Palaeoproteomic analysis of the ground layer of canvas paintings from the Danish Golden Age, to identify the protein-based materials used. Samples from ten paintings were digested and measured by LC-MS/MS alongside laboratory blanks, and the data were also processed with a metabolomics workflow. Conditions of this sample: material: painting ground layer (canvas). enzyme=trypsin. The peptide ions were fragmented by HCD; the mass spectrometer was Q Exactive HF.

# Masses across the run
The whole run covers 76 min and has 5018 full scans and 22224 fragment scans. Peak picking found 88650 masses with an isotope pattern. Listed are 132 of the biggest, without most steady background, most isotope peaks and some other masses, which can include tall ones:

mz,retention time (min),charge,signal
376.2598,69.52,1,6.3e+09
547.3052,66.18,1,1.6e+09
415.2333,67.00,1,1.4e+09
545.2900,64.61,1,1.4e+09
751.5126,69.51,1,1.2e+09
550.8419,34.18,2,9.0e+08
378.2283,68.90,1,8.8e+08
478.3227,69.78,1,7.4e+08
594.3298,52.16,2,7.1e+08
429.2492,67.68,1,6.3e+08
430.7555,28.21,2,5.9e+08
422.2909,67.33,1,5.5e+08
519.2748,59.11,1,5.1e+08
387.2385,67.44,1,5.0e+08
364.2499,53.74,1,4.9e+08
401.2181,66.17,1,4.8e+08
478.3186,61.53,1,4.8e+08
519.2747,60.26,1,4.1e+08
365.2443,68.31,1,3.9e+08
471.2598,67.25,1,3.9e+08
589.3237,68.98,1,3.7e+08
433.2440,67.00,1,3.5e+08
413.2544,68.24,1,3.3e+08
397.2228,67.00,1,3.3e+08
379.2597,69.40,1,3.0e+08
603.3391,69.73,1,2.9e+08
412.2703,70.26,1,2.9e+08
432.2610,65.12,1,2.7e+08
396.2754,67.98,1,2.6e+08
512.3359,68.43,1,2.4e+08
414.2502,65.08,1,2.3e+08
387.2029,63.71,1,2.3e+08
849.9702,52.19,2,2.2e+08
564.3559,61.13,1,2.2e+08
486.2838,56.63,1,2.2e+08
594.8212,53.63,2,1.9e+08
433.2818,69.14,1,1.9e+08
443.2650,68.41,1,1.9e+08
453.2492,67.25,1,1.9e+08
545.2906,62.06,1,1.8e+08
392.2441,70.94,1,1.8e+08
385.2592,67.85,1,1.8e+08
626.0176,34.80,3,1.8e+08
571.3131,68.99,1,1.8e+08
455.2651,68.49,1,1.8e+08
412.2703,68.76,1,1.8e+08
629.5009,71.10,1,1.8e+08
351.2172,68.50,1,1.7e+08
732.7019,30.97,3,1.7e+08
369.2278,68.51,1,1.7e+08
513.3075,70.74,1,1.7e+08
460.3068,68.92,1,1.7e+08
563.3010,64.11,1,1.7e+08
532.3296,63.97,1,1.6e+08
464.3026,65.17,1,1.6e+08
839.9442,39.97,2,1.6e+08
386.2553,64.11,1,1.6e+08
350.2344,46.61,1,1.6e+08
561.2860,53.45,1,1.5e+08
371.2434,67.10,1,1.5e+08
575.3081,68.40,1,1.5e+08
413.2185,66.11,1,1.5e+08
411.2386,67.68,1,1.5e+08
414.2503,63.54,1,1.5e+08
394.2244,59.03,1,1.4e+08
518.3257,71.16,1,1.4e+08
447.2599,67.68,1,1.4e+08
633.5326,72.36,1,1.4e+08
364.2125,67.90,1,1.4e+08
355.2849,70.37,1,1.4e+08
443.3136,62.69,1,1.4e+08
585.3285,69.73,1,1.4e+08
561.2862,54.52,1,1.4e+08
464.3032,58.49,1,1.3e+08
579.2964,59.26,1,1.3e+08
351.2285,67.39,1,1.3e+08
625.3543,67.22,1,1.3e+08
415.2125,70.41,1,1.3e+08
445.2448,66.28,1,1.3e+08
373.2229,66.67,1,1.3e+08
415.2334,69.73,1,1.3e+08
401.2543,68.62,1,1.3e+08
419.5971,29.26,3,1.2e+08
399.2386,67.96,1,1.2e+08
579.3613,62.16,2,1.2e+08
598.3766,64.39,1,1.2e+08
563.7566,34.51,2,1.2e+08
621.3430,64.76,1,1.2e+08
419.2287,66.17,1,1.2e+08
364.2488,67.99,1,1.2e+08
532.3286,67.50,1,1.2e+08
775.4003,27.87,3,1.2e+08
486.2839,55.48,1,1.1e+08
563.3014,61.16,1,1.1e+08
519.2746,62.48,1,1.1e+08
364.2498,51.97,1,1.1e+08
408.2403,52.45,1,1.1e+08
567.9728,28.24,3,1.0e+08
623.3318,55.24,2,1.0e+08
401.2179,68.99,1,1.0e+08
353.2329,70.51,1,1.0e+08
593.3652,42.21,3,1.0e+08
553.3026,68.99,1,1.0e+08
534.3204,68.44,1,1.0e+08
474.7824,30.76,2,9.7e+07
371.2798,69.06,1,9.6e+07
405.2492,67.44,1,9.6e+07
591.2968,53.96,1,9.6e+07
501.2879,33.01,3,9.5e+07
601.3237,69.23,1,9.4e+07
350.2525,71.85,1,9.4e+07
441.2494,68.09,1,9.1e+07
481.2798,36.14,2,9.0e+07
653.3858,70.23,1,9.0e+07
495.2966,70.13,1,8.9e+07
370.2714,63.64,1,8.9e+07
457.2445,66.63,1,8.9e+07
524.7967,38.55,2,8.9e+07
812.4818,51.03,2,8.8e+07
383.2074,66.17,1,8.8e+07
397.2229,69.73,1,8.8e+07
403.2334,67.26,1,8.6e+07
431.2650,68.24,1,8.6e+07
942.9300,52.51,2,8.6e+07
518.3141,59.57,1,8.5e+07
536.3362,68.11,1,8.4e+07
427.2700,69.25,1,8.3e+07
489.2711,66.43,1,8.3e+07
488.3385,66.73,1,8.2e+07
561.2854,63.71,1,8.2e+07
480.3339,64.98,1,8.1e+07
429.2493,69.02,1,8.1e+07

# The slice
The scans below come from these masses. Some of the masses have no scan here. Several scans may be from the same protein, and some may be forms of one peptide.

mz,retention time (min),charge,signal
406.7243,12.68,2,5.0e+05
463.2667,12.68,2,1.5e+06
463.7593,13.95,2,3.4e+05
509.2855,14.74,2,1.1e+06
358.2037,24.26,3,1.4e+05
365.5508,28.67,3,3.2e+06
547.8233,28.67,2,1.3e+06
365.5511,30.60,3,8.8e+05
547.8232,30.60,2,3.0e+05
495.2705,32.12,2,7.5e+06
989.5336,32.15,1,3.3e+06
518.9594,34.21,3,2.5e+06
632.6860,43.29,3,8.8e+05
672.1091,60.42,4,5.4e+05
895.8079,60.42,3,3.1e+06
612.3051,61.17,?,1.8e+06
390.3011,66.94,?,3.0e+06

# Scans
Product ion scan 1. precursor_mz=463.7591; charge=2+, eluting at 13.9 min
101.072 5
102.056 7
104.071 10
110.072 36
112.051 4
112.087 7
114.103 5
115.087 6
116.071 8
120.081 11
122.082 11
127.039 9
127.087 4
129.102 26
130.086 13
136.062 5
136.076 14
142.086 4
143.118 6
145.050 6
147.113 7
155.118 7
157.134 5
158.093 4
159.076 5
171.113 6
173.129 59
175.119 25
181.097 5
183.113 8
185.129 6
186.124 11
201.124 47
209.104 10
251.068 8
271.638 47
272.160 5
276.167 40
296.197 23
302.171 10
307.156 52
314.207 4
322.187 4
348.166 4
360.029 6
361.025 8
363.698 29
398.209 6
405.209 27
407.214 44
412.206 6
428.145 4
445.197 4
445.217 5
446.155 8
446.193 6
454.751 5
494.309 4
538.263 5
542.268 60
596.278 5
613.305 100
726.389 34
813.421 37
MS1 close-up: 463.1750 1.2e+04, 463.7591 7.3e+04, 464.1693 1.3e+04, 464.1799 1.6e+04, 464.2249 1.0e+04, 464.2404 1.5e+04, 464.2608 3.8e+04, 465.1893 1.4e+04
Match: LSIAHQ[Deamidated]TR (99%)
Labelled peaks: 613.305 y5; 542.268 y4; 173.129 a2; 307.156 y5^2+; 201.124 b2; 271.638 y4^2+; 407.214 y7^2+; 276.167 y2; 813.421 y7; 110.072 immonium H; 726.389 y6; 363.698 y6^2+; 405.209 y3; 175.119 y1; 296.197 b3-H2O; 209.104 int AH; 183.113 b2-H2O; 112.087 immonium R-NH3; 185.129 int IA; 398.209 y7-H2O^2+; 596.278 y5-NH3; 454.751 prec-H2O^2+; 157.134 int IA-CO; 272.160 int SIA; 158.093 y1-NH3; 314.207 b3; 322.187 int IAH

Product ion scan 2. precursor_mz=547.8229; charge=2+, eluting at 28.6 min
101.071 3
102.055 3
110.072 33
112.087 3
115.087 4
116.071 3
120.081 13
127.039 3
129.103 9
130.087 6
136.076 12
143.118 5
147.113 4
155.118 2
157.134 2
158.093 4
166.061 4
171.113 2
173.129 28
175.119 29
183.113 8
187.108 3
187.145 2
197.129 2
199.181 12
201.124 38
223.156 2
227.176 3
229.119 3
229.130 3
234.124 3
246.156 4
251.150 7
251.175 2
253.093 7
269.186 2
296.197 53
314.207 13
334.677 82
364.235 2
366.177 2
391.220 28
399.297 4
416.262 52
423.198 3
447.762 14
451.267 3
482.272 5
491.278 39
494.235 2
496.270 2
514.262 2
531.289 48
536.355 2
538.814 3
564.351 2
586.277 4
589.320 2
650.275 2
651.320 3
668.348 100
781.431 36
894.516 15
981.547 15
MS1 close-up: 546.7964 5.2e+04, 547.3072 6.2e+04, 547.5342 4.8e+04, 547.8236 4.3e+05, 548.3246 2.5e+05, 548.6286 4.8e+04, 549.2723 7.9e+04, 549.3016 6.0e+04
Match: ISLIHDGLAR (99%)
Labelled peaks: 668.348 y6; 334.677 y6^2+; 296.197 b3-H2O; 416.262 y4; 531.289 y5; 491.278 y9^2+; 201.124 b2; 781.431 y7; 110.072 immonium H; 175.119 y1; 173.129 a2; 391.220 y7^2+; 894.516 y8; 981.547 y9; 447.762 y8^2+; 314.207 b3; 199.181 int LI-CO; 183.113 b2-H2O; 253.093 int HD; 251.150 int IH; 143.118 int GL-CO; 482.272 y9-H2O^2+; 246.156 y2; 158.093 y1-NH3; 651.320 y6-NH3; 538.814 prec-H2O^2+; 112.087 immonium R-NH3; 451.267 int SLIH; 227.176 int LI; 423.198 int IHDG; 229.130 y2-NH3; 366.177 int IHD; 536.355 a5; 223.156 int IH-CO; 564.351 b5; 514.262 y5-NH3; 171.113 int GL; 364.235 int LIH

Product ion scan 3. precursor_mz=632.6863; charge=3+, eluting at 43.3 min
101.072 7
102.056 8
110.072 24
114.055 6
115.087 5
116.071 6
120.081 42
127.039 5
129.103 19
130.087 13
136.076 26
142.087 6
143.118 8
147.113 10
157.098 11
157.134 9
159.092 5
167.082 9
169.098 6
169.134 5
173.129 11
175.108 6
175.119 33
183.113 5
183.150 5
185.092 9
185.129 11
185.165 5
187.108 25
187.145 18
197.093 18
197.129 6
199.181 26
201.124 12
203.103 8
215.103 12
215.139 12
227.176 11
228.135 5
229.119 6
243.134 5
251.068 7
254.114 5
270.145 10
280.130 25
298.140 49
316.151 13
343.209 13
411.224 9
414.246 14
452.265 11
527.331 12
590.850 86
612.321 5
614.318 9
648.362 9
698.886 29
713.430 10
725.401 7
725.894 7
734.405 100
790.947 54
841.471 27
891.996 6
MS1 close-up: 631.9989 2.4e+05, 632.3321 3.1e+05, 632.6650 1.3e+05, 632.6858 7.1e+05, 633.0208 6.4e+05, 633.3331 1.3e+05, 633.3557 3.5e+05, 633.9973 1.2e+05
Match: [Acetyl]-ATTLATDVRLSIAHQTR (99%)
Labelled peaks: 734.405 y13^2+; 590.850 y10^2+; 790.947 y14^2+; 298.140 b3-H2O; 175.119 y1; 698.886 y12^2+; 841.471 y15^2+; 187.108 a2; 110.072 immonium H; 187.145 int TL-CO; 197.093 b2-H2O; 316.151 b3; 215.139 int TL; 201.124 int LS; 215.103 b2; 185.129 int LA; 173.129 int LS-CO; 411.224 b4-H2O; 185.092 int TT-H2O; 648.362 y11^2+; 157.134 int LA-CO; 203.103 int TT; 101.072 immonium Q; 725.894 y13-NH3^2+; 725.401 y6; 175.108 int TT-CO; 197.129 int TL-H2O; 891.996 y16^2+; 114.055 b1; 183.113 int LS-H2O; 612.321 y5

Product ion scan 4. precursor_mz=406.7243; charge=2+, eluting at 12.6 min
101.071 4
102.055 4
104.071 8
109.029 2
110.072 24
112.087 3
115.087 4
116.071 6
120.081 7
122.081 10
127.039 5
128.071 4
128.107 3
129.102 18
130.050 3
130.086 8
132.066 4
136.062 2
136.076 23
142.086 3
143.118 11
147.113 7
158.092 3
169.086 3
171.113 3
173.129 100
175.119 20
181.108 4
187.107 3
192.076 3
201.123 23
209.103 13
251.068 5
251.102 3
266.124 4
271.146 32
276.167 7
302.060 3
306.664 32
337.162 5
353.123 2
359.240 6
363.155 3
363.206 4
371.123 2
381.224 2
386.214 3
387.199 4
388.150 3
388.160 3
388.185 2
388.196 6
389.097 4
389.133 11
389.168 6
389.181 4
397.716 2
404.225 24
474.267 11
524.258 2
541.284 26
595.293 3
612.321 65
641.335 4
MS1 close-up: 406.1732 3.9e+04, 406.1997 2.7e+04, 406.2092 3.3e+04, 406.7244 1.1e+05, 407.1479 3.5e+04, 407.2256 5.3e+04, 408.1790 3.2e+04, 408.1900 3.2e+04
Against scan 1, the neutral mass is about 114.07 Da lighter. Shared peaks include scan 1's y1 and y2. Shifted by that mass, divided by the ion's charge: scan 1's y6 to 612.321 (y5 here), y6^2+ to 306.664 (y5^2+ here).
Match: SIAHQTR (99%)
Labelled peaks: 173.129 a2; 612.321 y5; 271.146 y4^2+; 306.664 y5^2+; 541.284 y4; 404.225 y3; 110.072 immonium H; 201.123 b2; 175.119 y1; 209.103 int AH; 276.167 y2; 337.162 int AHQ; 181.108 int AH-CO; 387.199 y3-NH3; 363.206 y6^2+; 266.124 int HQ; 101.071 immonium Q; 112.087 immonium R-NH3; 158.092 y1-NH3; 595.293 y5-NH3; 386.214 y3-H2O; 397.716 prec-H2O^2+; 524.258 y4-NH3

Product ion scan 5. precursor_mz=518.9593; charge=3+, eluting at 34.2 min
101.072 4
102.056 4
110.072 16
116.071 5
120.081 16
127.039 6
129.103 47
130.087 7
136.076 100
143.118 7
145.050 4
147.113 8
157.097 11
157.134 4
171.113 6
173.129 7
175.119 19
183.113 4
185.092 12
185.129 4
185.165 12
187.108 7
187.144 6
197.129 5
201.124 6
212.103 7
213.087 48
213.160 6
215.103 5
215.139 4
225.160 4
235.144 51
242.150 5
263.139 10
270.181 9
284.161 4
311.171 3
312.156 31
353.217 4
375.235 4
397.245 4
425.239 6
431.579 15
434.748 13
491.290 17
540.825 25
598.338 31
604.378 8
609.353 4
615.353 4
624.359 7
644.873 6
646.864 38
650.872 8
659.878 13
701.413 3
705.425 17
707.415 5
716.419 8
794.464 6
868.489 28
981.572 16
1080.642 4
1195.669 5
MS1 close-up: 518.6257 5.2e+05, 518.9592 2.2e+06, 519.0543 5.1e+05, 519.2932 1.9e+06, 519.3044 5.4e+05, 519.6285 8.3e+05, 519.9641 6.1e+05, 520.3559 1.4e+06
Match: not identified

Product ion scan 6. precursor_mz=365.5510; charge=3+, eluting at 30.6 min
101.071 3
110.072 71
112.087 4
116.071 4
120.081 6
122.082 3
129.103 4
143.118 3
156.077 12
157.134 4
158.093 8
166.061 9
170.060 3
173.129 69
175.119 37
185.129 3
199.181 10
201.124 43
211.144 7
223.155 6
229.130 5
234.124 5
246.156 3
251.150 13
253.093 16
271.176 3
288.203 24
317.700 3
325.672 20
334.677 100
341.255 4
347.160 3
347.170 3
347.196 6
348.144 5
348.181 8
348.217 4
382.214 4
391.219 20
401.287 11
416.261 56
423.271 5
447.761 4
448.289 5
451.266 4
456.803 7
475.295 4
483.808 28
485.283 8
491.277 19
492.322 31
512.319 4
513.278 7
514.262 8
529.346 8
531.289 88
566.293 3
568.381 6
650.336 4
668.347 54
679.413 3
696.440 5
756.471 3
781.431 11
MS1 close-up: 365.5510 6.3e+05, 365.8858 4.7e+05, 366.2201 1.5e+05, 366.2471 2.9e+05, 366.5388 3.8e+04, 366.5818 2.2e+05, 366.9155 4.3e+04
The same neutral mass as scan 2, in a different charge state, but 2 min later. Recurring here: scan 2's y4, y5, y6, y6^2+, y7, y7^2+, y8^2+ and y9^2+.
Match: ISLIHDGLAR (99%)
Labelled peaks: 334.677 y6^2+; 531.289 y5; 110.072 immonium H; 173.129 a2; 416.261 y4; 668.347 y6; 201.124 b2; 175.119 y1; 325.672 y6-H2O^2+; 391.219 y7^2+; 491.277 y9^2+; 253.093 int HD; 251.150 int IH; 781.431 y7; 514.262 y5-NH3; 158.093 y1-NH3; 513.278 y5-H2O; 223.155 int IH-CO; 229.130 y2-NH3; 157.134 int LA-CO; 447.761 y8^2+; 650.336 y6-H2O; 451.266 int SLIH; 112.087 immonium R-NH3; 382.214 y7-H2O^2+; 246.156 y2; 185.129 int LA

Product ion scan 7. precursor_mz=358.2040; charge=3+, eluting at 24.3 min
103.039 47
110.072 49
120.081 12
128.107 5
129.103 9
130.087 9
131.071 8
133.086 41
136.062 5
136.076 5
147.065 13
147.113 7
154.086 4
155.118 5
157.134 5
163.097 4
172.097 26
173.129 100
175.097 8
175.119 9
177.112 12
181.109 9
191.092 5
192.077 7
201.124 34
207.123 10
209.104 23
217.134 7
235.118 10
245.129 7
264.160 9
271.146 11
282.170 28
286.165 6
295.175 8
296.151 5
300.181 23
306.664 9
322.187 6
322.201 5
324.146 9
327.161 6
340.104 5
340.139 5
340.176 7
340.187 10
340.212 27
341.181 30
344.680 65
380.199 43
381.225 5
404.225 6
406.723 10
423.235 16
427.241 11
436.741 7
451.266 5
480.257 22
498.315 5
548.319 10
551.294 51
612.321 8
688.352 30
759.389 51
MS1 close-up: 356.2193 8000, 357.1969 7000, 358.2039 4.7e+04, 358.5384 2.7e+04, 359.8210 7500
Compared with scan 1, this peptide measures about 146.09 Da heavier. Shared peaks include that scan's b2. Shifted by that mass, divided by the ion's charge: scan 1's y3 to 551.294 (y4 here), y4 to 688.352 (y5 here), y4^2+ to 344.680 (y5^2+ here), y5 to 759.389 (y6 here), y5^2+ to 380.199 (y6^2+ here).
Match: LSIAHQTRF (99%)
Labelled peaks: 173.129 a2; 344.680 y5^2+; 759.389 y6; 551.294 y4; 110.072 immonium H; 380.199 y6^2+; 201.124 b2; 688.352 y5; 209.104 int AH; 480.257 y8^2+; 423.235 y3; 120.081 immonium F; 181.109 int AH-CO; 436.741 y7^2+; 322.187 y2

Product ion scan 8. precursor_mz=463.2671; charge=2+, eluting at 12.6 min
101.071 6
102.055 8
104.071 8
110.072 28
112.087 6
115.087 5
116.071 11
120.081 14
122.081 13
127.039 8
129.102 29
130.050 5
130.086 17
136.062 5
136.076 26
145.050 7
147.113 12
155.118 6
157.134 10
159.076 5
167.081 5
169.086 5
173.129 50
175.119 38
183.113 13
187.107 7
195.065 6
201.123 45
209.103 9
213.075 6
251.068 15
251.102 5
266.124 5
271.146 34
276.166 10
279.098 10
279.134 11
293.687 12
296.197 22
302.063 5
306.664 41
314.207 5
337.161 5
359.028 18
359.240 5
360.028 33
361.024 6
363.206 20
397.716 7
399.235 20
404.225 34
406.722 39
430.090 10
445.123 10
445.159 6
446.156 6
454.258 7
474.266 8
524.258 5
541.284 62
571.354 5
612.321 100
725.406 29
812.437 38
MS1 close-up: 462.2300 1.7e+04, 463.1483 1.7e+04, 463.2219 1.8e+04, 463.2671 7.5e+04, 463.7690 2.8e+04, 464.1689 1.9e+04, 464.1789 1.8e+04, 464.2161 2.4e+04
Against scan 1, the neutral mass is about 0.98 Da lighter. Recurring here: scan 1's b2, b3, y1 and y2. Shifted by that mass, divided by the ion's charge: that scan's y3 to 404.225, y4 to 541.284, y4^2+ to 271.146, y5 to 612.321, y5^2+ to 306.664.
Match: LSIAHQTR (99%)
Labelled peaks: 612.321 y5; 541.284 y4; 173.129 a2; 201.123 b2; 306.664 y5^2+; 406.722 y7^2+; 175.119 y1; 812.437 y7; 404.225 y3; 271.146 y4^2+; 725.406 y6; 110.072 immonium H; 296.197 b3-H2O; 363.206 y6^2+; 183.113 b2-H2O; 276.166 y2; 209.103 int AH; 454.258 prec-H2O^2+; 397.716 y7-H2O^2+; 112.087 immonium R-NH3; 101.071 immonium Q; 266.124 int HQ; 314.207 b3; 337.161 int AHQ; 524.258 y4-NH3

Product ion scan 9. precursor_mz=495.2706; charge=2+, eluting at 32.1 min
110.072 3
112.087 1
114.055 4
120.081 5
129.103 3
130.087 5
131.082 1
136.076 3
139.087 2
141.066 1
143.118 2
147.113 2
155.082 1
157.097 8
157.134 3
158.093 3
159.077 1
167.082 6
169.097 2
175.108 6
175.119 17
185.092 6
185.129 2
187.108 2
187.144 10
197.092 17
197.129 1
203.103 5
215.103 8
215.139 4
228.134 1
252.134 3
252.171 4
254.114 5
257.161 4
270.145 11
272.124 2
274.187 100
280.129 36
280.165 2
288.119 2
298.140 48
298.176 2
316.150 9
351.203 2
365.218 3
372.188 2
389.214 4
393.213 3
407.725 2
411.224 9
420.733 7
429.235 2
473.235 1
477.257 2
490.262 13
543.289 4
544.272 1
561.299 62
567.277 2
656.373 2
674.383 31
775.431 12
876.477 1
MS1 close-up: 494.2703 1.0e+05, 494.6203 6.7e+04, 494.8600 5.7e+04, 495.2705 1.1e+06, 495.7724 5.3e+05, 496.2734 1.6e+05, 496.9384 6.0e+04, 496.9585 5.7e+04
Against scan 3, this peptide measures about 906.51 Da lighter. The peaks in common include scan 3's b1, b2, b3 and y1.
Match: [Acetyl]-ATTLATDVR (99%)
Labelled peaks: 274.187 y2; 561.299 y5; 298.140 b3-H2O; 674.383 y6; 175.119 y1; 197.092 b2-H2O; 490.262 y4; 775.431 y7; 187.144 int TL-CO; 411.224 b4-H2O; 316.150 b3; 215.103 b2; 175.108 int TT-CO; 185.092 int TT-H2O; 203.103 int TT; 389.214 y3; 543.289 y5-H2O; 114.055 b1; 215.139 int TL; 257.161 y2-NH3; 158.093 y1-NH3; 157.134 int LA-CO; 187.108 a2; 656.373 y6-H2O; 185.129 int LA; 429.235 b4; 288.119 int ATD; 372.188 y3-NH3; 544.272 y5-NH3; 876.477 y8; 112.087 immonium R-NH3; 473.235 y4-NH3; 197.129 int TL-H2O

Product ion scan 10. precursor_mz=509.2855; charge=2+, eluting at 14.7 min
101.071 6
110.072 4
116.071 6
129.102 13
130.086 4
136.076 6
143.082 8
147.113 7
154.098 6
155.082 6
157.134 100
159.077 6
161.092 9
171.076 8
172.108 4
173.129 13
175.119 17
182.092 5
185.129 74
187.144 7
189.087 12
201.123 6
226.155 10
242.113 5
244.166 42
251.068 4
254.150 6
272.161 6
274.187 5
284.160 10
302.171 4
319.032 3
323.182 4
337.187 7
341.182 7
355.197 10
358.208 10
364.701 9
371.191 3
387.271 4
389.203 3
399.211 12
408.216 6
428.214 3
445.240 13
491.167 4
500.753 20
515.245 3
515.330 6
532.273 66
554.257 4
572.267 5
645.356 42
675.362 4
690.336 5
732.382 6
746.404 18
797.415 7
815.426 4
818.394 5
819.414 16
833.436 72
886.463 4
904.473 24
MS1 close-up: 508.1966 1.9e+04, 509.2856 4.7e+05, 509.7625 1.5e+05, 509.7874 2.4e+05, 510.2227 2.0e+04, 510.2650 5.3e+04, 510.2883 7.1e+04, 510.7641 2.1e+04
Match: LASTISSNPK (99%)
Labelled peaks: 157.134 a2; 185.129 b2; 833.436 y8; 532.273 y5; 645.356 y6; 244.166 y2; 904.473 y9; 746.404 y7; 445.240 y4; 173.129 int IS-CO; 129.102 y1-H2O; 189.087 int ST; 355.197 b4-H2O; 358.208 y3; 284.160 int STI-H2O; 226.155 y2-H2O; 161.092 int ST-CO; 364.701 y7-H2O^2+; 171.076 int ST-H2O; 341.182 y3-NH3; 147.113 y1; 272.161 b3; 201.123 int IS; 254.150 b3-H2O; 159.077 int AS; 408.216 y8-H2O^2+; 886.463 y9-H2O; 302.171 int STI; 815.426 y8-H2O; 130.086 y1-NH3; 323.182 y6^2+; 428.214 y4-NH3; 389.203 int STIS; 515.245 y5-NH3

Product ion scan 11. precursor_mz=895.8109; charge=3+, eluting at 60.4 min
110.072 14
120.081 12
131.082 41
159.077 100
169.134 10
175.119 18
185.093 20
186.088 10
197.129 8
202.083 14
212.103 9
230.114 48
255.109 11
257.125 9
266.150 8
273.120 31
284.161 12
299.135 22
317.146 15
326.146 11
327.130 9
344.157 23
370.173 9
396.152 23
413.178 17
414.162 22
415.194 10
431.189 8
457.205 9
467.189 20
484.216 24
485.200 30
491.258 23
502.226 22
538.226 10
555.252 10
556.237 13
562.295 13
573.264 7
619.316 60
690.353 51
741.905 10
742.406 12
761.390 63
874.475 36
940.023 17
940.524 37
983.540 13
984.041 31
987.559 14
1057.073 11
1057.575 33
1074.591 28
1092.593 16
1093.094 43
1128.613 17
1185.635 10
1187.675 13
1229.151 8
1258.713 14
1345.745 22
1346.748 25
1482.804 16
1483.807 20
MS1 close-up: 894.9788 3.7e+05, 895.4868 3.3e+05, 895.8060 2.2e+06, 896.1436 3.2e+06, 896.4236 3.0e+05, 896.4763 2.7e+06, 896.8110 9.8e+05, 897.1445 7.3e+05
Match: SAASNAAFSPVSLHSALSLLAAGAGSATR (99%)
Labelled peaks: 159.077 b2; 761.390 y9; 619.316 y7; 690.353 y8; 230.114 b3; 131.082 a2; 940.524 y20^2+ 13C; 874.475 y10; 273.120 int ASN; 485.200 b6-NH3; 1074.591 y12; 1346.748 y15 13C; 484.216 b6-H2O; 491.258 y5; 344.157 int AASN; 1345.745 y15; 502.226 b6; 299.135 b4-H2O; 414.162 b5-NH3; 185.093 int SP; 1483.807 y16 13C; 175.119 y1; 413.178 b5-H2O; 940.023 y20^2+; 1482.804 y16; 1092.593 y23^2+; 317.146 b4; 202.083 int SN; 110.072 immonium H; 987.559 y11; 1258.713 y14; 1187.675 y13; 562.295 y6; 556.237 b7-NH3; 983.540 y21^2+; 742.406 y16^2+ 13C; 120.081 immonium F; 284.161 int SPV; 1057.073 y22^2+; 255.109 int ASN-H2O; 186.088 int NA; 741.905 y16^2+; 169.134 int PV-CO; 555.252 b7-H2O; 257.125 int NAA; 212.103 b3-H2O; 197.129 int PV; 431.189 b5; 266.150 int SPV-H2O; 573.264 b7

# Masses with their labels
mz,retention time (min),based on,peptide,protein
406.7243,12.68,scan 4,SIAHQTR,Serpin-Z1B (P93693) (or a close relative)
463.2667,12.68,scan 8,LSIAHQTR,Serpin-Z1B (P93693) (or a close relative)
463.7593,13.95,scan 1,LSIAHQ[Deamidated]TR,Serpin-Z1B (P93693) (or a close relative)
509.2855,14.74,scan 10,LASTISSNPK,Serpin-Z1B (P93693) (or a close relative)
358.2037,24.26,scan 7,LSIAHQTRF,Serpin-Z1B (P93693) (or a close relative)
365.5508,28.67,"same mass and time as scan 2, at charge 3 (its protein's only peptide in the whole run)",ISLIHDGLAR,40S ribosomal protein S12 (F2E6G0) (rests on one peptide)
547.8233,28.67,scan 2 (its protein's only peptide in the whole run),ISLIHDGLAR,40S ribosomal protein S12 (F2E6G0) (rests on one peptide)
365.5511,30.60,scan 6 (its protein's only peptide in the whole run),ISLIHDGLAR,40S ribosomal protein S12 (F2E6G0) (rests on one peptide)
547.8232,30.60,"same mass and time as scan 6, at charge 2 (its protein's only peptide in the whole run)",ISLIHDGLAR,40S ribosomal protein S12 (F2E6G0) (rests on one peptide)
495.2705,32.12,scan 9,[Acetyl]-ATTLATDVR,Serpin-Z1B (P93693) (or a close relative)
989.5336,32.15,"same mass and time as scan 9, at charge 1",[Acetyl]-ATTLATDVR,Serpin-Z1B (P93693) (or a close relative)
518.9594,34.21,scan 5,no label,-
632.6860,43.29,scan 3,[Acetyl]-ATTLATDVRLSIAHQTR,Serpin-Z1B (P93693) (or a close relative)
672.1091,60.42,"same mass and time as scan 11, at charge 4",SAASNAAFSPVSLHSALSLLAAGAGSATR,Serpin-Z1B (P93693)
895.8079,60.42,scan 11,SAASNAAFSPVSLHSALSLLAAGAGSATR,Serpin-Z1B (P93693)
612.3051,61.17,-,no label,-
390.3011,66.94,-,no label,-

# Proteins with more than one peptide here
- Scans 1, 3, 4, 7, 8, 9, 10 and 11: 7 peptides of Serpin-Z1B (P93693, Triticum aestivum). These scans cover residues 2-19 and 23-61 of its 399 residues. 6 of the peptides could also come from a close relative.